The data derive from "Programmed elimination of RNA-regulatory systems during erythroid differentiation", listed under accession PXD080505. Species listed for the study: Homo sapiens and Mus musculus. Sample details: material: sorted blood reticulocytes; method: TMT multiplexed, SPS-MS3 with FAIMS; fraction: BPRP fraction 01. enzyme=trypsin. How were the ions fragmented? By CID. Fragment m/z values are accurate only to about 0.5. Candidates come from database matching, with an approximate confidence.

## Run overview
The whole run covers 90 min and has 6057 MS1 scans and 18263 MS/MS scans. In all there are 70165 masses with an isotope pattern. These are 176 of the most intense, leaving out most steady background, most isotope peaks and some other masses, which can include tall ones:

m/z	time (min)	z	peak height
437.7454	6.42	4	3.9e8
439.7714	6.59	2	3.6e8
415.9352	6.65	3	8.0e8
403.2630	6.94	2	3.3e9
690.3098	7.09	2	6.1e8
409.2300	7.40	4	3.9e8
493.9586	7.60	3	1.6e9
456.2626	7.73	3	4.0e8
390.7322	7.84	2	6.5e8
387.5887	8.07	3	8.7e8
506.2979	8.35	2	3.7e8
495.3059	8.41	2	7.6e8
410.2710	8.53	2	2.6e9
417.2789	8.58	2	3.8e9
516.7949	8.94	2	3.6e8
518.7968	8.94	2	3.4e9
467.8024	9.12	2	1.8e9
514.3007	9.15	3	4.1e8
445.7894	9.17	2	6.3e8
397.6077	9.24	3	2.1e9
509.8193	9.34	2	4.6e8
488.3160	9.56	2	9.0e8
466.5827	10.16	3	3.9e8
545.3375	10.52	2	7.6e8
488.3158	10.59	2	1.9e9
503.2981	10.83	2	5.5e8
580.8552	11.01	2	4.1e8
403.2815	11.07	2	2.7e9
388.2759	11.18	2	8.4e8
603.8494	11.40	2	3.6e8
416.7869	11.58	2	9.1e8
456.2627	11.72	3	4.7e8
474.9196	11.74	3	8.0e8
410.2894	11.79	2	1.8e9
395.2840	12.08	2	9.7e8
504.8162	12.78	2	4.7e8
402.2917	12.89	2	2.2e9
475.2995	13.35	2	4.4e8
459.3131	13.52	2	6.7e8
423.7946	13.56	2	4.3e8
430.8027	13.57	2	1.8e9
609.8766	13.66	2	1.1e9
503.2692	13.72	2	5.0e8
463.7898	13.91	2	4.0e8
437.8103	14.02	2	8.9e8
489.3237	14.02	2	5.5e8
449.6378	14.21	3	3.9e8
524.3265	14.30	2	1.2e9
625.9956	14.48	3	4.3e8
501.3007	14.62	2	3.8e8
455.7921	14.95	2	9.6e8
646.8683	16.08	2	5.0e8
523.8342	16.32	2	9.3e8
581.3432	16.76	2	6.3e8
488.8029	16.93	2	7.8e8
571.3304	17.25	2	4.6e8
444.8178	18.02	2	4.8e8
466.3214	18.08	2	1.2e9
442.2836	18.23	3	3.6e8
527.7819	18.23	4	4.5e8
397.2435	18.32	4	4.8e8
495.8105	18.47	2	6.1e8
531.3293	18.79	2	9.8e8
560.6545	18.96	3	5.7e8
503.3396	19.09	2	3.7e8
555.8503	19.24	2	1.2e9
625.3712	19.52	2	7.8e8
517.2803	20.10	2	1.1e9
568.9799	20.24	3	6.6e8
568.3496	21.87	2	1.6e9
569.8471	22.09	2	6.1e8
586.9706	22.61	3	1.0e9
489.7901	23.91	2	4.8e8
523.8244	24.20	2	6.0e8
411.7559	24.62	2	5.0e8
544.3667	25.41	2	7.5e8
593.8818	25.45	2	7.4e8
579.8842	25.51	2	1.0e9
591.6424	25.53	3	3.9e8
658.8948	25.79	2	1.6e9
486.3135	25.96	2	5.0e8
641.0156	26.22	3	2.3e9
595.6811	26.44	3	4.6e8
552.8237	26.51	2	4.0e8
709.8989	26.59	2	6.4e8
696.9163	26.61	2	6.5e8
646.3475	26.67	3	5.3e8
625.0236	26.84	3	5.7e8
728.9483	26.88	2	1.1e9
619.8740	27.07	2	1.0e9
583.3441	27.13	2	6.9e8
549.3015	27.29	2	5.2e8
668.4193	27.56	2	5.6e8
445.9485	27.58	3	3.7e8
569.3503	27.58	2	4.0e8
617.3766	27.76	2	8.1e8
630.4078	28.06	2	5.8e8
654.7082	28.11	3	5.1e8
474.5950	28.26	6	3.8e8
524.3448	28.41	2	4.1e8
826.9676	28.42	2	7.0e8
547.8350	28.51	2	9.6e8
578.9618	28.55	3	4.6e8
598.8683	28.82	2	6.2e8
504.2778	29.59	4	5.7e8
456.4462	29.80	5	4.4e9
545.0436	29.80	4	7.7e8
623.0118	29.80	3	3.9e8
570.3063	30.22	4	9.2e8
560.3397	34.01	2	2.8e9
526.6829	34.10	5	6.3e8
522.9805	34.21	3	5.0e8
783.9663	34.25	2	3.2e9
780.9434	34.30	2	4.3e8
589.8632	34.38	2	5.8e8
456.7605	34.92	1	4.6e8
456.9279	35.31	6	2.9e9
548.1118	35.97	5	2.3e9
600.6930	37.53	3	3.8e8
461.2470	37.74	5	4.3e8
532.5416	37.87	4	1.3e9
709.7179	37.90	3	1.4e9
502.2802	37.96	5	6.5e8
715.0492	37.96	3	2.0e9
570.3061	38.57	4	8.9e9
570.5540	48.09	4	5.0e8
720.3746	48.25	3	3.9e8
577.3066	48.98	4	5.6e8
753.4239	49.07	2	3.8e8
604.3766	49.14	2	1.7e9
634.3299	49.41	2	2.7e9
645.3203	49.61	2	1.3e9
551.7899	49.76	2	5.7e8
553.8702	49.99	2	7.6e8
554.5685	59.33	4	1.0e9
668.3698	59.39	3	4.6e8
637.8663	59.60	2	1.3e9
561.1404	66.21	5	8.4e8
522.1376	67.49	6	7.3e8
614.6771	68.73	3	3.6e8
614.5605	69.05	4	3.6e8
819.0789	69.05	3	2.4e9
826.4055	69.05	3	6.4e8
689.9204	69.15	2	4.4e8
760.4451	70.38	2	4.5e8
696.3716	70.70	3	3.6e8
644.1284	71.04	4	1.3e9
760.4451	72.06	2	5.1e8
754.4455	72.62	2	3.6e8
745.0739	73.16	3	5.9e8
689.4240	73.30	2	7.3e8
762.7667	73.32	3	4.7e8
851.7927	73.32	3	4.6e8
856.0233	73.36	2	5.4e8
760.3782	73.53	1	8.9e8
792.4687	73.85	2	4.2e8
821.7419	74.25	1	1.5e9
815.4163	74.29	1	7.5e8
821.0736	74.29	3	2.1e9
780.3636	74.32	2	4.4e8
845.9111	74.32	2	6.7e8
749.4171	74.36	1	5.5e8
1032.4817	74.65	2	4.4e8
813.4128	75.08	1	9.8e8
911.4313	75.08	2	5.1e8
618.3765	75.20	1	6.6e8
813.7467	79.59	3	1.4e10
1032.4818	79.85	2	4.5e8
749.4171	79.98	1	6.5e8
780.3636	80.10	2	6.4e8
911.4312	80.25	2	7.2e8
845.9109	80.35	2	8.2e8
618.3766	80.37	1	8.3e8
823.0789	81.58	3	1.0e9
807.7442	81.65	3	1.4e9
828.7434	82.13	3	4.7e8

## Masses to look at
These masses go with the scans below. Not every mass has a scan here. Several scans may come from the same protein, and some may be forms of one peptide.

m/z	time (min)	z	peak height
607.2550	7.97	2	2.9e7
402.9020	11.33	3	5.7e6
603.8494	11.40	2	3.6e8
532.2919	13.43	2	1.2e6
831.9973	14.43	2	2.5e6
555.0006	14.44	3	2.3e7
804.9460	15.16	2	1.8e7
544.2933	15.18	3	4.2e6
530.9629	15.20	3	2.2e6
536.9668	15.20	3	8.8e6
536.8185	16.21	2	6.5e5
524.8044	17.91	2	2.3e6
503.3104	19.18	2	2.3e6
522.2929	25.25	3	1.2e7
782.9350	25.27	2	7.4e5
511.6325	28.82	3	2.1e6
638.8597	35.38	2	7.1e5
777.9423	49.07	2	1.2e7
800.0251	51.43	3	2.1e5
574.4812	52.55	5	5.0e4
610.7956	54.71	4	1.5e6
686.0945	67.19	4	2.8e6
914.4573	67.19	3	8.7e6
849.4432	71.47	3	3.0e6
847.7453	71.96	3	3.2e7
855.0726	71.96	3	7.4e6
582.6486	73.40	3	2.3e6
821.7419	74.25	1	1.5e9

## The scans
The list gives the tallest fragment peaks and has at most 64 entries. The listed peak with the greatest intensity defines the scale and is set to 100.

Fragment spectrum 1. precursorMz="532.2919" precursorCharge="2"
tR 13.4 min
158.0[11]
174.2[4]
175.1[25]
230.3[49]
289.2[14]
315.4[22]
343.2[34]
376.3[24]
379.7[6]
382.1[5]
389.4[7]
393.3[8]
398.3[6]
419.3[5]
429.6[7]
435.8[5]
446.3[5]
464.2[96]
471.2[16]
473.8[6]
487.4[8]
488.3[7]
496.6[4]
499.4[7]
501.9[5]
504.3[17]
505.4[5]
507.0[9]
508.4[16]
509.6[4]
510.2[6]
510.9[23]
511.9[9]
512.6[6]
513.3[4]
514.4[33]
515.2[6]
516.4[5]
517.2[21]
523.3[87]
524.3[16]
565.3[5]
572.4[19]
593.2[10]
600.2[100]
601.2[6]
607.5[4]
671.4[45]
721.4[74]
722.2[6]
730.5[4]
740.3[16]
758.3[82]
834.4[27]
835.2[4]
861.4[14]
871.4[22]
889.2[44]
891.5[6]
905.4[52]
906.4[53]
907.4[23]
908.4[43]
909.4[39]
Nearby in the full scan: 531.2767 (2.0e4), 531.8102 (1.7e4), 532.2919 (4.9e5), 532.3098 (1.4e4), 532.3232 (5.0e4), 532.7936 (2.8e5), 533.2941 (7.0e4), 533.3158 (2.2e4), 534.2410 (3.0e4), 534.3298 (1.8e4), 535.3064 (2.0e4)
Proposed sequence: [+229.1629]-LQEASMR
Conf.: confident, 99%
Source protein: Isoform 5 of Rab GTPase-activating protein 1-like (RABGAP1L, Q5R372-5, Homo sapiens) (or a close relative)
Annotated peaks: 175.1 [y1] | 393.3 [y3] | 464.2 [y4] | 593.2 [y5] | 721.4 [y6] | 343.2 [b1] | 471.2 [b2] | 600.2 [b3] | 671.4 [b4] | 758.3 [b5] | 889.2 [b6] | 158.0 [y1-NH3] | 289.2 [y2-NH3] | 376.3 [y3-NH3] | 446.3 [y4-H2O] | 740.3 [b5-H2O] | 871.4 [b6-H2O] | 315.4 [a1] | 572.4 [a3] | 523.3 [precursor-H2O(2+)] | 601.2 [b3 isotope]

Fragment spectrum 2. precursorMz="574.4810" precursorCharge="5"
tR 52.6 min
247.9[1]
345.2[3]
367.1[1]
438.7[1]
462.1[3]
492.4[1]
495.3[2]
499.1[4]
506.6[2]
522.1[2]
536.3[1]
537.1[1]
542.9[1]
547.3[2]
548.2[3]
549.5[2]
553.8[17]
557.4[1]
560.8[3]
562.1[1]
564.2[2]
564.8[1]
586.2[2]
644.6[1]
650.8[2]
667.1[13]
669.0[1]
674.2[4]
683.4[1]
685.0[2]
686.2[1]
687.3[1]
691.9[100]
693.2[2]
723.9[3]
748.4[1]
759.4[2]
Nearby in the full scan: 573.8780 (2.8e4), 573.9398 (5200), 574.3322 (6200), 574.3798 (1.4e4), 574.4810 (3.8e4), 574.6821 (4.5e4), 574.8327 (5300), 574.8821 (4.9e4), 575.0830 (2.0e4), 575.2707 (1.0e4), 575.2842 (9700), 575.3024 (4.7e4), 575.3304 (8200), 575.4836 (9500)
Proposed sequence: no confident match

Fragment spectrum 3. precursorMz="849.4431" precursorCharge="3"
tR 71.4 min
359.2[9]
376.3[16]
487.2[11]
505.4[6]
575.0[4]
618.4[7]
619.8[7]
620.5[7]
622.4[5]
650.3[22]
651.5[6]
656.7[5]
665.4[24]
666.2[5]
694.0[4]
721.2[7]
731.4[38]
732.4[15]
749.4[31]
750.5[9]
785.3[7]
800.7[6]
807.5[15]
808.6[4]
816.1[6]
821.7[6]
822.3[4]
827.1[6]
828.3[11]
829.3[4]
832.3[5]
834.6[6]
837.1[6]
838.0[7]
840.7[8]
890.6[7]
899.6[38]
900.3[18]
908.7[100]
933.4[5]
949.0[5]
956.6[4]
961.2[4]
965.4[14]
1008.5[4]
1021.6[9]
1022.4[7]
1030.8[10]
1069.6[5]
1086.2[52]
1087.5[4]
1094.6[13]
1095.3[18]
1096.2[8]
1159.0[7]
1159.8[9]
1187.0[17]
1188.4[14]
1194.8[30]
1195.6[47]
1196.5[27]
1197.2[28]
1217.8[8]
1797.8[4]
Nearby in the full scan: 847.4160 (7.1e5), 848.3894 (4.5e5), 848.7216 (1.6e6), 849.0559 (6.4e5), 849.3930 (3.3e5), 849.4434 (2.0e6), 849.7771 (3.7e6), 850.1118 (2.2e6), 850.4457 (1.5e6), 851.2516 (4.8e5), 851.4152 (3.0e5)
Proposed sequence: unidentified

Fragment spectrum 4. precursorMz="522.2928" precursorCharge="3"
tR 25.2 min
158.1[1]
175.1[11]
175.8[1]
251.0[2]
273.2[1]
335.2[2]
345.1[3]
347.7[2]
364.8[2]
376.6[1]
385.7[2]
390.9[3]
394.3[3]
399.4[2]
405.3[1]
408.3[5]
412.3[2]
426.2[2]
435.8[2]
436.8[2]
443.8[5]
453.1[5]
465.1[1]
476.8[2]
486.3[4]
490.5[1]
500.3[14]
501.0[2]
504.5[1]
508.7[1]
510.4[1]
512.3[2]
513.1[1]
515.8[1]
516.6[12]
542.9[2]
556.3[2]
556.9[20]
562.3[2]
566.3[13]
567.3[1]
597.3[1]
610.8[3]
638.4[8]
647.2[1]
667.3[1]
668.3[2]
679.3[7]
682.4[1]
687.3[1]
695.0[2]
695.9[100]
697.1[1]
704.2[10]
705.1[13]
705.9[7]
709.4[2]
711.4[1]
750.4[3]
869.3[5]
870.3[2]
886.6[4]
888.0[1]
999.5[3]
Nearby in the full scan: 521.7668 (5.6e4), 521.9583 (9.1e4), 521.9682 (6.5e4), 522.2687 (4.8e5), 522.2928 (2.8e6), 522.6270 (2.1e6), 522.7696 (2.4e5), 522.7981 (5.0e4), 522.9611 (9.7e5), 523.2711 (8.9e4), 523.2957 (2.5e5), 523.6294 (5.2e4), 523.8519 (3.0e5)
Proposed sequence: [+229.1629]-DRLNSAIIYDR
Conf.: confident, 99%
Source protein: Ribonucleoside-diphosphate reductase large subunit (Rrm1, P07742)
Annotated peaks: 175.1 [y1] | 453.1 [y3] | 566.3 [y4] | 679.3 [y5] | 750.4 [y6] | 610.8 [y10(2+)] | 345.1 [b1] | 251.0 [b2(2+)] | 408.3 [b5(2+)] | 443.8 [b6(2+)] | 999.5 [b7] | 500.3 [b7(2+)] | 556.9 [b8(2+)] | 638.4 [b9(2+)] | 695.9 [b10(2+)] | 516.6 [precursor-H2O(3+)] | 567.3 [y4 isotope]

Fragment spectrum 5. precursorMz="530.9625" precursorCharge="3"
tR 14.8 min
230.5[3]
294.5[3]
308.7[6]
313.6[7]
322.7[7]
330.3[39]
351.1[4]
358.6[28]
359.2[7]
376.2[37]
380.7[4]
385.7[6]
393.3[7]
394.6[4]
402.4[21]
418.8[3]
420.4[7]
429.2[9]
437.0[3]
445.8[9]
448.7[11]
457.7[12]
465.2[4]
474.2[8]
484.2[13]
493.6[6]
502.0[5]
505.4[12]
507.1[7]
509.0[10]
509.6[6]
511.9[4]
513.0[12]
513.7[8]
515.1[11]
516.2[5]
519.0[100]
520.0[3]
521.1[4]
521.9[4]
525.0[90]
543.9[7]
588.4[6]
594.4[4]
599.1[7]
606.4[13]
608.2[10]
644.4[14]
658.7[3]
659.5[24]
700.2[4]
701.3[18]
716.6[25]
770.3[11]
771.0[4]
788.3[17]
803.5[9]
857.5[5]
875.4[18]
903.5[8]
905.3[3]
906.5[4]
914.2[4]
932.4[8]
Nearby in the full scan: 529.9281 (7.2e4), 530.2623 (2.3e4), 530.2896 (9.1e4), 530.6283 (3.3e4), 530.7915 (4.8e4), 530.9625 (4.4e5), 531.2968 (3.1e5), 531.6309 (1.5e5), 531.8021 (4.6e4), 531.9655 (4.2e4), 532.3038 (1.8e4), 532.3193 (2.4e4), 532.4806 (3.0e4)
Proposed sequence: [+229.1629]-LATEGSSGAT[-18.0106]EK[+229.1629]
Conf.: leaning, 75%
Other possibilities: [+229.1629]-LATEGSS[-18.0106]GATEK[+229.1629] [doubtful, 5%]; something unlisted [doubtful, 20%]
The peaks do not settle the modification site.
Source protein: BSD domain-containing protein 1 (Bsdc1, Q80Y55), if the peptide is right
Annotated peaks, taking the likeliest candidate: 376.2 [y1] | 505.4 [y2] | 588.4 [y3] | 659.5 [y4] | 330.3 [y4(2+)] | 716.6 [y5] | 358.6 [y5(2+)] | 803.5 [y6] | 402.4 [y6(2+)] | 445.8 [y7(2+)] | 474.2 [y8(2+)] | 644.4 [b4] | 701.3 [b5] | 788.3 [b6] | 875.4 [b7] | 932.4 [b8] | 543.9 [b10(2+)] | 608.2 [b11(2+)] | 770.3 [b6-H2O] | 857.5 [b7-H2O] | 429.2 [b7-H2O(2+)] | 457.7 [b8-H2O(2+)] | 525.0 [precursor-H2O(3+)]

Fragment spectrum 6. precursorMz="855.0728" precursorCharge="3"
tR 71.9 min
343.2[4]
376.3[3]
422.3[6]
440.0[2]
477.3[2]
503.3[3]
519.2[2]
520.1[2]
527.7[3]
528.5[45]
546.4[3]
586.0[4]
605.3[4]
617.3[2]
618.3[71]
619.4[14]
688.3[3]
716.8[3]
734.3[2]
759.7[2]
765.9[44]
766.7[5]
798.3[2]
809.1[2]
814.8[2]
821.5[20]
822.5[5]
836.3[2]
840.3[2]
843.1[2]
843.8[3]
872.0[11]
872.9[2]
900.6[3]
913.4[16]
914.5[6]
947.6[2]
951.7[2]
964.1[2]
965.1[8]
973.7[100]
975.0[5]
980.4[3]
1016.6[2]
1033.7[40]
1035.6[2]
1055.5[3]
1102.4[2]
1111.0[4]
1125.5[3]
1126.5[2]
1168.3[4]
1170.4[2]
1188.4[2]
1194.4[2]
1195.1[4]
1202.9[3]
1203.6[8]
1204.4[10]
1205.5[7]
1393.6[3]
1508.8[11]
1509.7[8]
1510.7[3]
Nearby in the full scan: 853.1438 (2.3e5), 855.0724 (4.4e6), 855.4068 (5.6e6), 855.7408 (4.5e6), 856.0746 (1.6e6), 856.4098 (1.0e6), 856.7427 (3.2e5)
Proposed sequence: [+229.1629]-IC[+57.0215]DPYSWLEDPDSEQTK[+229.1629], carrying a sodium ion in place of a proton (+21.982 Da) at an undetermined site
Conf.: fairly confident, 90%
Source protein: Prolyl endopeptidase (Prep, Q9QUR6)
Annotated peaks: 376.3 [y1] | 477.3 [y2] | 605.3 [y3] | 821.5 [y5] | 1055.5 [y7] | 528.5 [y7(2+)] | 1170.4 [y8] | 586.0 [y8(2+)] | 973.7 [y14(2+)] | 1111.0 [y16(2+)] | 343.2 [b1] | 503.3 [b2] | 618.3 [b3] | 1393.6 [b9] | 1508.8 [b10] | 872.0 [b12(2+)] | 619.4 [b3 isotope] | 822.5 [y5 isotope] | 1509.7 [b10 isotope]

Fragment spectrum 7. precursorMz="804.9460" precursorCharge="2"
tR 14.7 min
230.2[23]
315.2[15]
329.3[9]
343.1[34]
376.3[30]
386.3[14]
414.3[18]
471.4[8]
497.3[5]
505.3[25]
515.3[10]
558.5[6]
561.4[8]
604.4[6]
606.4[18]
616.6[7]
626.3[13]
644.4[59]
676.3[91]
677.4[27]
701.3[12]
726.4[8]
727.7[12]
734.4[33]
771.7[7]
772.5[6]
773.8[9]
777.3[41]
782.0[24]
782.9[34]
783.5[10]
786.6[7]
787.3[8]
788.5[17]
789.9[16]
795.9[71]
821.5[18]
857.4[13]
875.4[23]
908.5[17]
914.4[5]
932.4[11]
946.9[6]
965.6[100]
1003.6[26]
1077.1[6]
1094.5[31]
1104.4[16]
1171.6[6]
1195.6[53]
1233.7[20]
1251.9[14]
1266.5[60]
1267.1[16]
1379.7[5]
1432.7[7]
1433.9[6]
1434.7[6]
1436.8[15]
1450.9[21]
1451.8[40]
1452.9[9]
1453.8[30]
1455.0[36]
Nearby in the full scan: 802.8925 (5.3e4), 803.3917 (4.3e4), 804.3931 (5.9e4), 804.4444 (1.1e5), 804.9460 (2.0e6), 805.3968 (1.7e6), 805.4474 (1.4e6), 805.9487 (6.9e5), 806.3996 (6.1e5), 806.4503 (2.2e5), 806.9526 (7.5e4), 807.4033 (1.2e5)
Proposed sequence: [+229.1629]-LATEGSSGATEK[+229.1629]
Conf.: confident, 99%
Source protein: BSD domain-containing protein 1 (Bsdc1, Q80Y55)
Annotated peaks: 376.3 [y1] | 505.3 [y2] | 606.4 [y3] | 677.4 [y4] | 734.4 [y5] | 821.5 [y6] | 908.5 [y7] | 965.6 [y8] | 1094.5 [y9] | 1195.6 [y10] | 1266.5 [y11] | 343.1 [b1] | 414.3 [b2] | 515.3 [b3] | 644.4 [b4] | 701.3 [b5] | 788.5 [b6] | 875.4 [b7] | 932.4 [b8] | 1003.6 [b9] | 1233.7 [b11] | 497.3 [b3-H2O] | 626.3 [b4-H2O] | 857.4 [b7-H2O] | 914.4 [b8-H2O] | 315.2 [a1] | 386.3 [a2] | 795.9 [precursor-H2O(2+)]

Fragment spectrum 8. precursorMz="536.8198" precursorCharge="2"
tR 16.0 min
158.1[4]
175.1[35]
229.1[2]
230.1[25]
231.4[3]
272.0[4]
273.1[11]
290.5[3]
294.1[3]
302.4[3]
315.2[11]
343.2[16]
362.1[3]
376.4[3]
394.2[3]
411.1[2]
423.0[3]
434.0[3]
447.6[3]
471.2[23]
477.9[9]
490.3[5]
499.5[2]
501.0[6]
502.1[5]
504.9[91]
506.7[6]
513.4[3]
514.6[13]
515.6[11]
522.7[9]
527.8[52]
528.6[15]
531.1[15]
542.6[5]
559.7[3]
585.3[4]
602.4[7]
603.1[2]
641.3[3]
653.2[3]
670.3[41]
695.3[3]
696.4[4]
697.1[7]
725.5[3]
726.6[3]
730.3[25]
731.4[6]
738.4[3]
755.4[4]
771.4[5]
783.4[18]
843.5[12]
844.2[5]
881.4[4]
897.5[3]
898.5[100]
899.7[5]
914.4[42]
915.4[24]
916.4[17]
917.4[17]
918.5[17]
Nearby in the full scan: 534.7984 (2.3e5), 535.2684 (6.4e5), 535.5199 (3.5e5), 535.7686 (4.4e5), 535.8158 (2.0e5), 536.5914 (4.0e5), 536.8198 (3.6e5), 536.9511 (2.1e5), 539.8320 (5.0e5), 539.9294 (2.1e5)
Proposed sequence: [+229.1629]-LQAQLDR
Conf.: fairly confident, 85%
Other possibilities: [+229.1629]-IQAQIDR [doubtful, 10%]
These differ only by I and L, which have the same mass.
Source protein: Stalled ribosome sensor GCN1 (GCN1, Q92616, Homo sapiens) (or a close relative)
Annotated peaks, taking the likeliest candidate: 175.1 [y1] | 531.1 [y4] | 602.4 [y5] | 730.3 [y6] | 343.2 [b1] | 471.2 [b2] | 670.3 [b4] | 783.4 [b5] | 898.5 [b6] | 158.1 [y1-NH3] | 272.0 [y2-H2O] | 273.1 [y2-NH3] | 513.4 [y4-H2O] | 585.3 [y5-NH3] | 881.4 [b6-NH3] | 315.2 [a1] | 527.8 [precursor-H2O(2+)] | 731.4 [y6 isotope]

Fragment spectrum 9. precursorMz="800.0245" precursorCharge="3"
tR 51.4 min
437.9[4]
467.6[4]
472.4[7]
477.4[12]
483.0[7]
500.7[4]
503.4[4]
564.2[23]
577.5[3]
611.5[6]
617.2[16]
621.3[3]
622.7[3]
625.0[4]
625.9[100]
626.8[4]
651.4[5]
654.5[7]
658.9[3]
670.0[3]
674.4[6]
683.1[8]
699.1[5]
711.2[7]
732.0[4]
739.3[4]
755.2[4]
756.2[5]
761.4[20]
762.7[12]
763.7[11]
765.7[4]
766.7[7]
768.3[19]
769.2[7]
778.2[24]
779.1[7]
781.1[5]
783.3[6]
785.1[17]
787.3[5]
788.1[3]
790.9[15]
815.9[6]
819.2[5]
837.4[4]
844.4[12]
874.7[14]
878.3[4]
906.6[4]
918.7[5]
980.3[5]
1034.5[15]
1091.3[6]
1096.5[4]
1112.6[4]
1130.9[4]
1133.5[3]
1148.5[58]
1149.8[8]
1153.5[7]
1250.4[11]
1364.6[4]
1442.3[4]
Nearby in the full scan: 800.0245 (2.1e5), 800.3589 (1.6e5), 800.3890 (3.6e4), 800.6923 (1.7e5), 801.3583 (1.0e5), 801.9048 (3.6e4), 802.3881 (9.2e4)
Proposed sequence: [+229.1629]-GDVEMLC[+57.0215]GGPPC[+57.0215]QGFSGMNR
Conf.: confident, 99%
Source protein: DNA (cytosine-5)-methyltransferase 1 (Dnmt1, P13864)
Annotated peaks: 477.4 [y4] | 564.2 [y5] | 711.2 [y6] | 768.3 [y7] | 1153.5 [y10] | 577.5 [y10(2+)] | 1250.4 [y11] | 625.9 [y11(2+)] | 654.5 [y12(2+)] | 1364.6 [y13] | 683.1 [y13(2+)] | 761.4 [b5] | 874.7 [b6] | 1034.5 [b7] | 1148.5 [b9] | 815.9 [b13(2+)] | 844.4 [b14(2+)] | 1112.6 [b19(2+)] | 878.3 [y8-H2O] | 617.2 [y11-NH3(2+) or y11-H2O(2+)] | 769.2 [y7 isotope]

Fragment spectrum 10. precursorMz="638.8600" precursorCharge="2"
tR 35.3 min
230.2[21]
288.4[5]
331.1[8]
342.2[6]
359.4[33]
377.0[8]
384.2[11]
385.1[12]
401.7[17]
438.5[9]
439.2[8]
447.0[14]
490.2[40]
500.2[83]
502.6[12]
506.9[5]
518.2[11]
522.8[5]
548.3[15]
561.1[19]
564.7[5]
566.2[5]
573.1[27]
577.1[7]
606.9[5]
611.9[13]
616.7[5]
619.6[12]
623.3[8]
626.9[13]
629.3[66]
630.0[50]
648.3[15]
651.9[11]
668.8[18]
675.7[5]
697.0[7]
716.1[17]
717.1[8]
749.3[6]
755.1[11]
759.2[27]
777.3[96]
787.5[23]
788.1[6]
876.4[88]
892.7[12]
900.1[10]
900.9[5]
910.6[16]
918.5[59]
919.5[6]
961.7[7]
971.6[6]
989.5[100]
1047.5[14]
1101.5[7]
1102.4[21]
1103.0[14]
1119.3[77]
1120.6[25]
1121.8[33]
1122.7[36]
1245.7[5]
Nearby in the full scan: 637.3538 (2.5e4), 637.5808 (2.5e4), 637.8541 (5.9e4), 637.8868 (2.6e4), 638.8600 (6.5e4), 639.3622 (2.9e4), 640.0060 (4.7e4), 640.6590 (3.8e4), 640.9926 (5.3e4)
Proposed sequence: [+229.1629]-EMASEVLLR
Conf.: confident, 99%
Source protein: DNA fragmentation factor subunit alpha (Dffa, O54786)
Annotated peaks: 500.2 [y4] | 629.3 [y5] | 787.5 [y7] | 918.5 [y8] | 490.2 [b2] | 561.1 [b3] | 648.3 [b4] | 777.3 [b5] | 876.4 [b6] | 989.5 [b7] | 1102.4 [b8] | 384.2 [y3-NH3] | 759.2 [b5-H2O] | 971.6 [b7-H2O] | 331.1 [a1] | 749.3 [a5] | 630.0 [precursor-H2O(2+)] | 919.5 [y8 isotope]

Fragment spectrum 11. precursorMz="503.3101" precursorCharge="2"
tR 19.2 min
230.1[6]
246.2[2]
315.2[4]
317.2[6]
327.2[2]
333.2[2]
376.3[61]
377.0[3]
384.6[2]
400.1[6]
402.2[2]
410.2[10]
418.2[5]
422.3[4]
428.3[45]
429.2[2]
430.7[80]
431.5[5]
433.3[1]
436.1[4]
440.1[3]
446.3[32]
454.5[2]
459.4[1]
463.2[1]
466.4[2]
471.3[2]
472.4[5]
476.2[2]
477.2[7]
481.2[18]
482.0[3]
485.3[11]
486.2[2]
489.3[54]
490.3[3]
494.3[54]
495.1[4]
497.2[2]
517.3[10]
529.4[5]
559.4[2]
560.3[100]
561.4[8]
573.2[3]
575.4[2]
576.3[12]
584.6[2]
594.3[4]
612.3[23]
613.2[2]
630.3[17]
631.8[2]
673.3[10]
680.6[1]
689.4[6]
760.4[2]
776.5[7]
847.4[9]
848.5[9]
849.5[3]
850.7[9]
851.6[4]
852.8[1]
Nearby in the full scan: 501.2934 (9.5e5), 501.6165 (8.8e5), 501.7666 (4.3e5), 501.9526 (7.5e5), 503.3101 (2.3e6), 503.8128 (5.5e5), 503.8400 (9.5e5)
Proposed sequence: SGTSIALK[+229.1629]
Conf.: confident, 99%
Source protein: Protein diaphanous homolog 1 (Diaph1, O08808)
Annotated peaks: 376.3 [y1] | 489.3 [y2] | 560.3 [y3] | 673.3 [y4] | 760.4 [y5] | 246.2 [b3] | 333.2 [b4] | 446.3 [b5] | 517.3 [b6] | 630.3 [b7] | 472.4 [y2-NH3] | 315.2 [b4-H2O] | 428.3 [b5-H2O] | 612.3 [b7-H2O] | 418.2 [a5] | 494.3 [precursor-H2O(2+)] | 429.2 [b5-H2O isotope] | 490.3 [y2 isotope] | 561.4 [y3 isotope] | 613.2 [b7-H2O isotope]

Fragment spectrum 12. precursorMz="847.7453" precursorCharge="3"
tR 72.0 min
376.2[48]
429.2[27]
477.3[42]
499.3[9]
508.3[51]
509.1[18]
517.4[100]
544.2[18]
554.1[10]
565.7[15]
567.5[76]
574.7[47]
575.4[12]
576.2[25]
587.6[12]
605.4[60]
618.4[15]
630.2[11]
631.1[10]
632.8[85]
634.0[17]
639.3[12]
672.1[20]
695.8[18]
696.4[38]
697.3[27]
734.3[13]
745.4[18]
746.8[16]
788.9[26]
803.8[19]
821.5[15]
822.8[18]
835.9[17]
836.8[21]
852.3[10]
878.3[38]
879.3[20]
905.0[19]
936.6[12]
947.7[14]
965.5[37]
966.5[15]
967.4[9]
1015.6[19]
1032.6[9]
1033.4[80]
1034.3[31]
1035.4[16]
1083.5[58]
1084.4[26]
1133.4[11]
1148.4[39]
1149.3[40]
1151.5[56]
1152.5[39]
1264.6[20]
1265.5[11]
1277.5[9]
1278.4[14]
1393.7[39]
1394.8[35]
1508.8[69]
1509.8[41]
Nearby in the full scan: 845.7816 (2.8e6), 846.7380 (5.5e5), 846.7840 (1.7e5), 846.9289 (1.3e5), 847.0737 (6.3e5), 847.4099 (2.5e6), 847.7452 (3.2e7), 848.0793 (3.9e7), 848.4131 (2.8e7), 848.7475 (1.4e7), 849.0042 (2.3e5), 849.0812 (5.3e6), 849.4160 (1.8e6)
Relative to scan 6, this peptide measures about 21.98 Da lighter. Shared peaks include that scan's b3, b9, b10, y1, y2, y3 and y5. Moved by the same mass, divided by the ion's charge: that scan's y7 to 1033.4, y7(2+) to 517.4, y8 to 1148.4, y8(2+) to 574.7.
Proposed sequence: [+229.1629]-IC[+57.0215]DPYSWLEDPDSEQTK[+229.1629]
Conf.: confident, 99%
Source protein: Prolyl endopeptidase (Prep, Q9QUR6)
Annotated peaks: 376.2 [y1] | 477.3 [y2] | 605.4 [y3] | 734.3 [y4] | 821.5 [y5] | 936.6 [y6] | 1033.4 [y7] | 517.4 [y7(2+)] | 1148.4 [y8] | 574.7 [y8(2+)] | 1277.5 [y9] | 639.3 [y9(2+)] | 695.8 [y10(2+)] | 788.9 [y11(2+)] | 618.4 [b3] | 878.3 [b5] | 965.5 [b6] | 1151.5 [b7] | 1264.6 [b8] | 632.8 [b8(2+)] | 1393.7 [b9] | 1508.8 [b10] | 803.8 [b11(2+)] | 1083.5 [b16(2+)] | 879.3 [b5 isotope] | 966.5 [b6 isotope] | 1034.3 [y7 isotope] | 1152.5 [b7 isotope] | 1265.5 [b8 isotope] | 1394.8 [b9 isotope] | 1509.8 [b10 isotope]

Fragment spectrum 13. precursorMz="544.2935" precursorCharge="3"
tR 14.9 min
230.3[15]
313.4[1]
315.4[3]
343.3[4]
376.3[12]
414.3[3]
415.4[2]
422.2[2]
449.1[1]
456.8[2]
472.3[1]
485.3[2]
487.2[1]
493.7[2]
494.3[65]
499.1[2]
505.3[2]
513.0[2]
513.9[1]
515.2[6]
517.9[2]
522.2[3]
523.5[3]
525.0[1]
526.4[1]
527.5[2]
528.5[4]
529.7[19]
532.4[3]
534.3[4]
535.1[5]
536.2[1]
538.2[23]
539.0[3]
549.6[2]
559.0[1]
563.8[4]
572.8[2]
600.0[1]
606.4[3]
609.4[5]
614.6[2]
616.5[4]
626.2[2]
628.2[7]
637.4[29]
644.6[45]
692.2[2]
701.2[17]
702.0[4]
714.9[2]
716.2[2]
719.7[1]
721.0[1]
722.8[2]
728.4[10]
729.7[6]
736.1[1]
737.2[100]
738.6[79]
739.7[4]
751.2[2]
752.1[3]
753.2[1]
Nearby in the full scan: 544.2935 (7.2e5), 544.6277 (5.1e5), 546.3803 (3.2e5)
Against scan 7, the neutral mass is about 21.98 Da heavier. The peaks in common include that scan's b1, b2, b3, b5 and y1.
Proposed sequence: [+229.1629]-LATEGSSGATEK[+229.1629] with a sodium ion in place of a proton (+21.982 Da) (unlocalised)
Conf.: fairly confident, 90%
Source protein: BSD domain-containing protein 1 (Bsdc1, Q80Y55)
Annotated peaks: 376.3 [y1] | 422.2 [y6(2+)] | 494.3 [y8(2+)] | 609.4 [y10(2+)] | 644.6 [y11(2+)] | 343.3 [b1] | 414.3 [b2] | 515.2 [b3] | 701.2 [b5] | 538.2 [precursor-H2O(3+)]

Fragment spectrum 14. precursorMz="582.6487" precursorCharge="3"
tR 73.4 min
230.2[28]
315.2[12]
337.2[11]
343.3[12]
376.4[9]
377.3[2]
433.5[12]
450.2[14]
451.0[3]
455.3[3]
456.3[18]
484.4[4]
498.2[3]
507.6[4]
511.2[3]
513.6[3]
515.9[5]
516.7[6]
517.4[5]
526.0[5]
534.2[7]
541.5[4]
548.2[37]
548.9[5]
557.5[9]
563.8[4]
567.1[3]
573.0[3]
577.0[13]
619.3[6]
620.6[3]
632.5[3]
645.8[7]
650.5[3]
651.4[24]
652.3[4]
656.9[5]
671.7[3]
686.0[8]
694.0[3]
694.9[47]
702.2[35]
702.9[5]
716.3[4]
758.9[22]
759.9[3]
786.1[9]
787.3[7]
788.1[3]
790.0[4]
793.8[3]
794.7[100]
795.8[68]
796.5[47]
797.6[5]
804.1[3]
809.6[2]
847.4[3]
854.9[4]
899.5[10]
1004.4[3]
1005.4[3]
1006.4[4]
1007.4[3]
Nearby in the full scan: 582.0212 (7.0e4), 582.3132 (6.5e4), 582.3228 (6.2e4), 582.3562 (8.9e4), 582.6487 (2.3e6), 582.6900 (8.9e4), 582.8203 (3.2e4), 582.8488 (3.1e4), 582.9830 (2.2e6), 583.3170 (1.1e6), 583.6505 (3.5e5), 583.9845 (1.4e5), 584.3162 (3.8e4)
Proposed sequence: [+229.1629]-IIEMMPEFQK[+229.1629] + a sodium ion in place of a proton (+21.982 Da) (site open)
Conf.: fairly confident, 90%
Source protein: Cytosolic 5'-nucleotidase 3A (Nt5c3a, Q9D020)
Annotated peaks: 376.4 [y1] | 651.4 [y3] | 899.5 [y5] | 450.2 [y5(2+)] | 515.9 [y6(2+)] | 645.8 [y8(2+)] | 702.2 [y9(2+)] | 343.3 [b1] | 456.3 [b2] | 716.3 [b4] | 847.4 [b5] | 548.2 [b7(2+)] | 686.0 [b9(2+)] | 315.2 [a1] | 557.5 [a3] | 577.0 [precursor-H2O(3+)] | 377.3 [y1 isotope] | 652.3 [y3 isotope]

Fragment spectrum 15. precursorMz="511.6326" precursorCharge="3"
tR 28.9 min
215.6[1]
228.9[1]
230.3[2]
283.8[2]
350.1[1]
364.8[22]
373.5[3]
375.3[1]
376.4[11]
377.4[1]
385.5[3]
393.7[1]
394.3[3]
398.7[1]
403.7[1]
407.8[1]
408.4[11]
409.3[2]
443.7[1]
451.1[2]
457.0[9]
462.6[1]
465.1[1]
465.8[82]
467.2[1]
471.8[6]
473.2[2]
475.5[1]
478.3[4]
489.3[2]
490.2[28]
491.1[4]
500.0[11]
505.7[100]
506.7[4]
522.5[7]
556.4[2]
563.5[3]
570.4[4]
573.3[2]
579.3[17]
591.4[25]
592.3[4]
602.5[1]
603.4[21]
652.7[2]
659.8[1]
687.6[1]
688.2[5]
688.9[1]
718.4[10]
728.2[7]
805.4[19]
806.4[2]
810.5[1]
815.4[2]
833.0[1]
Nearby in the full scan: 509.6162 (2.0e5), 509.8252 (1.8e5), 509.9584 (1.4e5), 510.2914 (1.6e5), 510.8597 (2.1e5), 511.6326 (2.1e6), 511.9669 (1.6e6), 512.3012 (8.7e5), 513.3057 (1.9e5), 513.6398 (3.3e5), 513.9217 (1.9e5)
Proposed sequence: [+229.1629]-FTIHSDLNK[+229.1629]
Conf.: confident, 99%
Source protein: Gamma-tubulin complex component 5 (Tubgcp5, Q8BKN5)
Annotated peaks: 376.4 [y1] | 490.2 [y2] | 603.4 [y3] | 718.4 [y4] | 805.4 [y5] | 471.8 [y6(2+)] | 478.3 [b2] | 591.4 [b3] | 364.8 [b4(2+)] | 815.4 [b5] | 408.4 [b5(2+)] | 465.8 [b6(2+)] | 522.5 [b7(2+)] | 394.3 [y5-H2O(2+)] | 573.3 [b3-H2O] | 457.0 [b6-H2O(2+)] | 563.5 [a3] | 579.3 [b8(2+) or y8(2+)] | 505.7 [precursor-H2O(3+)] | 377.4 [y1 isotope] | 491.1 [y2 isotope] | 592.3 [b3 isotope] | 806.4 [y5 isotope]

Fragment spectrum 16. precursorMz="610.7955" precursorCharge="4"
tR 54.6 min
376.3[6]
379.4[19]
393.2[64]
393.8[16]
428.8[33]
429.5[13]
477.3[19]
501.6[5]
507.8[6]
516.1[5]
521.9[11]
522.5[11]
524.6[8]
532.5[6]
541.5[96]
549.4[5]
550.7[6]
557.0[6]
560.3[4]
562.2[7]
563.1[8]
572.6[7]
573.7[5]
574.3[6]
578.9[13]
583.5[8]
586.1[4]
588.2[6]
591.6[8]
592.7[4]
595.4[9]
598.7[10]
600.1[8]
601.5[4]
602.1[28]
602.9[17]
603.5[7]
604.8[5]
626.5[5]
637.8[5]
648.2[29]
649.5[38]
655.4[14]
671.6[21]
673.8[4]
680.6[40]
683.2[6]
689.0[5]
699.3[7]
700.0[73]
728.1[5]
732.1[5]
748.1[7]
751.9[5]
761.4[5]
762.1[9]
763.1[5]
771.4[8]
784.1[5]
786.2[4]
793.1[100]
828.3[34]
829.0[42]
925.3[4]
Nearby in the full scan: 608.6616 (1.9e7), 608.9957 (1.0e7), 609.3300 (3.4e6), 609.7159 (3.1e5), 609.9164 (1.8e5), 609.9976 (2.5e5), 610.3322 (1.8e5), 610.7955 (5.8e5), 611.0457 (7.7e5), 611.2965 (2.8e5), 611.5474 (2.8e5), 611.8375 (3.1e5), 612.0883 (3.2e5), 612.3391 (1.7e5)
Proposed sequence: no confident match

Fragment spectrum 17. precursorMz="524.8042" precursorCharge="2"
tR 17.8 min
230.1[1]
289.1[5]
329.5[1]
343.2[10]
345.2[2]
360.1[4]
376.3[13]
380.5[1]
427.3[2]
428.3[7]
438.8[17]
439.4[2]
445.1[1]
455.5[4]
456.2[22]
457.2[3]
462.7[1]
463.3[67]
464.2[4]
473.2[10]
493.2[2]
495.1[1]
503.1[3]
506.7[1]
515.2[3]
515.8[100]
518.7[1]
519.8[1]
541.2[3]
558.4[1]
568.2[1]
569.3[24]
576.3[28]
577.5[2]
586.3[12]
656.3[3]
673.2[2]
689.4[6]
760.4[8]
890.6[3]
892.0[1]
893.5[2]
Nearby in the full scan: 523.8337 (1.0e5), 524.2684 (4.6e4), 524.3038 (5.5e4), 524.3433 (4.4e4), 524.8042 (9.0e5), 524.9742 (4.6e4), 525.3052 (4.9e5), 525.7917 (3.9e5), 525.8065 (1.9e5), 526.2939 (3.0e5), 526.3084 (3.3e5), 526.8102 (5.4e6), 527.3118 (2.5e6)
Proposed sequence: QC[+57.0215]ALISK[+229.1629]
Conf.: confident, 98%
Source protein: Ribonucleoside-diphosphate reductase large subunit (Rrm1, P07742) (or a close relative)
Annotated peaks: 376.3 [y1] | 463.3 [y2] | 576.3 [y3] | 689.4 [y4] | 760.4 [y5] | 289.1 [b2] | 360.1 [b3] | 473.2 [b4] | 586.3 [b5] | 673.2 [b6] | 343.2 [b3-NH3] | 456.2 [b4-NH3] | 569.3 [b5-NH3] | 656.3 [b6-NH3] | 515.8 [precursor-H2O(2+)] | 457.2 [b4-NH3 isotope] | 464.2 [y2 isotope] | 577.5 [y3 isotope]

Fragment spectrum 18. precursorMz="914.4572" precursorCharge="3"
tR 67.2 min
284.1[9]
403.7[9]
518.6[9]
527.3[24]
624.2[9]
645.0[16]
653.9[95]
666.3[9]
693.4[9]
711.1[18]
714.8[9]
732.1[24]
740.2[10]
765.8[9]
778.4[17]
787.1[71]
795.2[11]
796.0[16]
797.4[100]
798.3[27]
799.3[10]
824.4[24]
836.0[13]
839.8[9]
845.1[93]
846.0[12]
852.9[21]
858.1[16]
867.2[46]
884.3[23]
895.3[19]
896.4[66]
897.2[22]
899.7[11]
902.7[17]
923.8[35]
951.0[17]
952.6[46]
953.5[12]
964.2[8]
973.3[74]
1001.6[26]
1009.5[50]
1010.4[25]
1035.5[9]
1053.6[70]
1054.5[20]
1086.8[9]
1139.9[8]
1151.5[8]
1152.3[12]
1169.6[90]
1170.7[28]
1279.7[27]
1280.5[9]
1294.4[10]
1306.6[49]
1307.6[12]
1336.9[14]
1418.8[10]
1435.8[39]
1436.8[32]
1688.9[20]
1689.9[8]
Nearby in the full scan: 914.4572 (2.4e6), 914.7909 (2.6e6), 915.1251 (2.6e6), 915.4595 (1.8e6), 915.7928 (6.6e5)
Proposed sequence: [+229.1629]-SFC[+57.0215]SLQTPEGVHC[+57.0215]LVGSTLTYR
Conf.: confident, 99%
Source protein: Arylamine N-acetyltransferase 2 (Nat2, P50295)
Annotated peaks: 797.4 [y7] | 896.4 [y8] | 1009.5 [y9] | 1169.6 [y10] | 1306.6 [y11] | 653.9 [y11(2+)] | 732.1 [y13(2+)] | 1688.9 [y15] | 845.1 [y15(2+)] | 895.3 [y16(2+)] | 1139.9 [y20(2+)] | 624.2 [b3] | 824.4 [b5] | 952.6 [b6] | 1053.6 [b7] | 527.3 [b7(2+)] | 1279.7 [b9] | 1435.8 [b11] | 787.1 [b12(2+)] | 867.2 [b13(2+)] | 923.8 [b14(2+)] | 973.3 [b15(2+)] | 1001.6 [b16(2+)] | 1152.3 [b19(2+)] | 645.0 [y11-H2O(2+)] | 836.0 [y15-H2O(2+)] | 693.4 [b4-H2O] | 1035.5 [b7-H2O] | 858.1 [b13-H2O(2+)] | 1086.8 [b18-H2O(2+)] | 798.3 [y7 isotope] | 897.2 [y8 isotope] | 953.5 [b6 isotope] | 1010.4 [y9 isotope] | 1054.5 [b7 isotope] | 1170.7 [y10 isotope] | 1307.6 [y11 isotope] | 1436.8 [b11 isotope] | 1689.9 [y15 isotope]

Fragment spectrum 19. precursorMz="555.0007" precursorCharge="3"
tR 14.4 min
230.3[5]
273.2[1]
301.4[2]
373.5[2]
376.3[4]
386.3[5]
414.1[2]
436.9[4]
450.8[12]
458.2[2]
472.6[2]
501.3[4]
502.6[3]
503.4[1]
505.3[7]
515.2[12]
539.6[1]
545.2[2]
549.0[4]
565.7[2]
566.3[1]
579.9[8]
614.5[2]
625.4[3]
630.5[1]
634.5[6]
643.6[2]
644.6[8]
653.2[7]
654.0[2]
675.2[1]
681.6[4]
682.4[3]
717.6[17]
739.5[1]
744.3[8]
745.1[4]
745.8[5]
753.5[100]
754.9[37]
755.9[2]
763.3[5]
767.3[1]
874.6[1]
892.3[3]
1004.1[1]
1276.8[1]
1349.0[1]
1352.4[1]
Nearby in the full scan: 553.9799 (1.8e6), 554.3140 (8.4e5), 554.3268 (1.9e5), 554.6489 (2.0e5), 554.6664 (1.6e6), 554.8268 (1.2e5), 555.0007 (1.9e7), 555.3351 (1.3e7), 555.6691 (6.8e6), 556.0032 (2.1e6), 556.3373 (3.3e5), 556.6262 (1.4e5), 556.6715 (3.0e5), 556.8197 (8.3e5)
Proposed sequence: [+229.1629]-ALK[+229.1629]EEEEK[+229.1629]
Conf.: confident, 99%
Source protein: Ribonucleoside-diphosphate reductase large subunit (Rrm1, P07742)
Annotated peaks: 376.3 [y1] | 505.3 [y2] | 634.5 [y3] | 763.3 [y4] | 892.3 [y5] | 625.4 [y6(2+)] | 450.8 [b4(2+)] | 515.2 [b5(2+)] | 579.9 [b6(2+)] | 644.6 [b7(2+)] | 753.5 [b3-H2O] | 549.0 [precursor-H2O(3+)]

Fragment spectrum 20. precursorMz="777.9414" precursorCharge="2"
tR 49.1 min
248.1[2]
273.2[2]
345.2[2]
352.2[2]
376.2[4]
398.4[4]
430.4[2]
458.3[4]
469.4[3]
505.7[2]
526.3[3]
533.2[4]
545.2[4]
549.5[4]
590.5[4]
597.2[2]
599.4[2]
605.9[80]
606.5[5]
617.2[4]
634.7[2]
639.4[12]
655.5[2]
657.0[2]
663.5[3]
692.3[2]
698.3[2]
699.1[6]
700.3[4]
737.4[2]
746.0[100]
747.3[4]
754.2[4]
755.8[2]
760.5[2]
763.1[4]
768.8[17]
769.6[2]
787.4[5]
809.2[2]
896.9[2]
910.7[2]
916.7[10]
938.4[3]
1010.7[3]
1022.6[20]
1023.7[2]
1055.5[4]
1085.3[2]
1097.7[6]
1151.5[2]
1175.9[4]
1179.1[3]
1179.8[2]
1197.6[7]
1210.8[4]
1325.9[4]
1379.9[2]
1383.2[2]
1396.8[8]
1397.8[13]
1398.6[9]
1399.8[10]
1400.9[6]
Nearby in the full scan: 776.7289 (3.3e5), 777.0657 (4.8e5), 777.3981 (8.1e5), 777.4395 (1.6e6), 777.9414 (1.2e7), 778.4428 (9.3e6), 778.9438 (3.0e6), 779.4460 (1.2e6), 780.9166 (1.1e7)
Proposed sequence: [+229.1629]-DLSLEEIQK[+229.1629] with a sodium ion in place of a proton (+21.982 Da); the site is not settled
Conf.: fairly confident, 90%
Source protein: Stathmin (Stmn1, P54227) (or a close relative)
Annotated peaks: 376.2 [y1] | 617.2 [y3] | 746.0 [y4] | 505.7 [y6(2+)] | 1097.7 [y7] | 605.9 [y8(2+)] | 345.2 [b1] | 458.3 [b2] | 545.2 [b3] | 809.2 [b5] | 938.4 [b6] | 599.4 [y3-H2O] | 1151.5 [a8] | 768.8 [precursor-H2O(2+)]

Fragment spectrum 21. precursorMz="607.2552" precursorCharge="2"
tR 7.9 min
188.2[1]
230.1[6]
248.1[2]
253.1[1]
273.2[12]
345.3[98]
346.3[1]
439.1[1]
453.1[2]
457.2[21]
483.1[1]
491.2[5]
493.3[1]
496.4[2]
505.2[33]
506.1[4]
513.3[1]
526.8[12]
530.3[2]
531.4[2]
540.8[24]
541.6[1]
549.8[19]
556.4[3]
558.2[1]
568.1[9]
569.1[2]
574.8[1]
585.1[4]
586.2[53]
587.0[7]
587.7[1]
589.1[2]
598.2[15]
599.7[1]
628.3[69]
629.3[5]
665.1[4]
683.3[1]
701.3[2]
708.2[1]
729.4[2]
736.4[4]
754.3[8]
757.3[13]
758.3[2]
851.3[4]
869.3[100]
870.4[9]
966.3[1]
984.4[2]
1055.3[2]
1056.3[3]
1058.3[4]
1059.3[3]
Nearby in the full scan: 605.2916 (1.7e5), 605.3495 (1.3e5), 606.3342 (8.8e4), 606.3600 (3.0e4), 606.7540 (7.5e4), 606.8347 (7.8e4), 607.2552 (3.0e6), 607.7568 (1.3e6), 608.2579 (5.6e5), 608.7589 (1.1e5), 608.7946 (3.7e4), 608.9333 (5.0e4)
Proposed sequence: [+229.1629]-DPADETEAD and a sodium ion in place of a proton (+21.982 Da), position not fixed by the fragments
Conf.: fairly confident, 90%
Source protein: Stathmin (Stmn1, P54227)
Annotated peaks: 457.2 [y4] | 586.2 [y5] | 869.3 [y8] | 345.3 [b1] | 628.3 [b4] | 757.3 [b5] | 568.1 [y5-H2O] | 754.3 [y7-H2O] | 851.3 [y8-H2O] | 598.2 [precursor-H2O(2+)] | 569.1 [y5-H2O isotope] | 629.3 [b4 isotope] | 758.3 [b5 isotope] | 870.4 [y8 isotope]

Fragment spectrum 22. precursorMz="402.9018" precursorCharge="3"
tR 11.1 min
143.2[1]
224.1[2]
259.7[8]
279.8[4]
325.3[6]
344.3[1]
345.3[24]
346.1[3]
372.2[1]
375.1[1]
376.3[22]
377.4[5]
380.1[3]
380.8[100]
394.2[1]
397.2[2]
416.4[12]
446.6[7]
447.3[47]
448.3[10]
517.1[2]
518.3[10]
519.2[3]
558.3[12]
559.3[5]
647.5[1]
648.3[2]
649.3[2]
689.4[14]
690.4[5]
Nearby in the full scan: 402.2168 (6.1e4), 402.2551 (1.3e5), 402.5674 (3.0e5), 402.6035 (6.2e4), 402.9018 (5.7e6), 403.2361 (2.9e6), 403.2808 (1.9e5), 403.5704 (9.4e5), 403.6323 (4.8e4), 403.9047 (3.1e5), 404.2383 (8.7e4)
Proposed sequence: [+229.1629]-EAQMAAK[+229.1629]
Conf.: confident, 98%
Source protein: Stathmin (Stmn1, P54227)
Annotated peaks: 376.3 [y1] | 447.3 [y2] | 224.1 [y2(2+)] | 518.3 [y3] | 259.7 [y3(2+)] | 325.3 [y4(2+)] | 558.3 [b3] | 689.4 [b4] | 345.3 [b4(2+)] | 380.8 [b5(2+)] | 416.4 [b6(2+)] | 377.4 [y1 isotope] | 448.3 [y2 isotope] | 519.2 [y3 isotope] | 559.3 [b3 isotope] | 690.4 [b4 isotope]

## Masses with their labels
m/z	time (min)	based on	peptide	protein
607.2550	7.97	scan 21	[+229.1629]-DPADETEAD with a sodium ion in place of a proton (+21.982 Da) (unlocalised)	Stmn1
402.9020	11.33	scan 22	[+229.1629]-EAQMAAK[+229.1629]	Stmn1
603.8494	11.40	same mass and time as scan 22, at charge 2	[+229.1629]-EAQMAAK[+229.1629]	Stmn1
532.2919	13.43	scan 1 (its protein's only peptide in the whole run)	[+229.1629]-LQEASMR	RABGAP1L (or a close relative) (rests on one peptide)
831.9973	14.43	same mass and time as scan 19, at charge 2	[+229.1629]-ALK[+229.1629]EEEEK[+229.1629]	Rrm1
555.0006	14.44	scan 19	[+229.1629]-ALK[+229.1629]EEEEK[+229.1629]	Rrm1
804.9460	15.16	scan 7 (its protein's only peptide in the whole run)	[+229.1629]-LATEGSSGATEK[+229.1629]	Bsdc1 (rests on one peptide)
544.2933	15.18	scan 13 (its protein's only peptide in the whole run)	[+229.1629]-LATEGSSGATEK[+229.1629] with a sodium ion in place of a proton (+21.982 Da); the site is not settled	Bsdc1 (rests on one peptide)
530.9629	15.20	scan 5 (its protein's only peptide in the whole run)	[+229.1629]-LATEGSSGAT[-18.0106]EK[+229.1629] (uncertain)	Bsdc1, if the peptide is right (rests on one peptide)
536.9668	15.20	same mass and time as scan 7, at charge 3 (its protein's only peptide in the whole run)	[+229.1629]-LATEGSSGATEK[+229.1629]	Bsdc1 (rests on one peptide)
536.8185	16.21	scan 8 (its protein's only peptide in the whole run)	[+229.1629]-LQAQLDR	GCN1 (or a close relative) (rests on one peptide)
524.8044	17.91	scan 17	QC[+57.0215]ALISK[+229.1629]	Rrm1 (or a close relative)
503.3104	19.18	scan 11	SGTSIALK[+229.1629]	Diaph1
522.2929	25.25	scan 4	[+229.1629]-DRLNSAIIYDR	Rrm1
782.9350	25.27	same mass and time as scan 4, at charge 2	[+229.1629]-DRLNSAIIYDR	Rrm1
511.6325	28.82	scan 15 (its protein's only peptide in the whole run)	[+229.1629]-FTIHSDLNK[+229.1629]	Tubgcp5 (rests on one peptide)
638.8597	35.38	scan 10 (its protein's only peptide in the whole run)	[+229.1629]-EMASEVLLR	Dffa (rests on one peptide)
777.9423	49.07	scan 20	[+229.1629]-DLSLEEIQK[+229.1629] + a sodium ion in place of a proton (+21.982 Da) (site open)	Stmn1 (or a close relative)
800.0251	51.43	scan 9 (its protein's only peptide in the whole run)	[+229.1629]-GDVEMLC[+57.0215]GGPPC[+57.0215]QGFSGMNR	Dnmt1 (rests on one peptide)
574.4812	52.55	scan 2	no label	-
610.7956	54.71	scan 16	no label	-
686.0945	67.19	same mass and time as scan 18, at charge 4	[+229.1629]-SFC[+57.0215]SLQTPEGVHC[+57.0215]LVGSTLTYR	Nat2
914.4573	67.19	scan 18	[+229.1629]-SFC[+57.0215]SLQTPEGVHC[+57.0215]LVGSTLTYR	Nat2
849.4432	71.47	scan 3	no label	-
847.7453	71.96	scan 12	[+229.1629]-IC[+57.0215]DPYSWLEDPDSEQTK[+229.1629]	Prep
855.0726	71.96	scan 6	[+229.1629]-IC[+57.0215]DPYSWLEDPDSEQTK[+229.1629] with a sodium ion in place of a proton (+21.982 Da); the site is not settled	Prep
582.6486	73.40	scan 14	[+229.1629]-IIEMMPEFQK[+229.1629] + a sodium ion in place of a proton (+21.982 Da) (site open)	Nt5c3a
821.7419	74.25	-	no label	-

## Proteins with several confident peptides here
- Scans 4, 17 and 19: 3 peptides of Ribonucleoside-diphosphate reductase large subunit (Rrm1, P07742). These scans cover residues 129-139, 237-243 and 763-770 of its 792 residues. 1 of the peptides could also come from a close relative.
- Scans 20, 21 and 22: 3 peptides of Stathmin (Stmn1, P54227). These scans cover residues 44-52, 113-119 and 141-149 of its 149 residues. 1 of the peptides could also come from a close relative.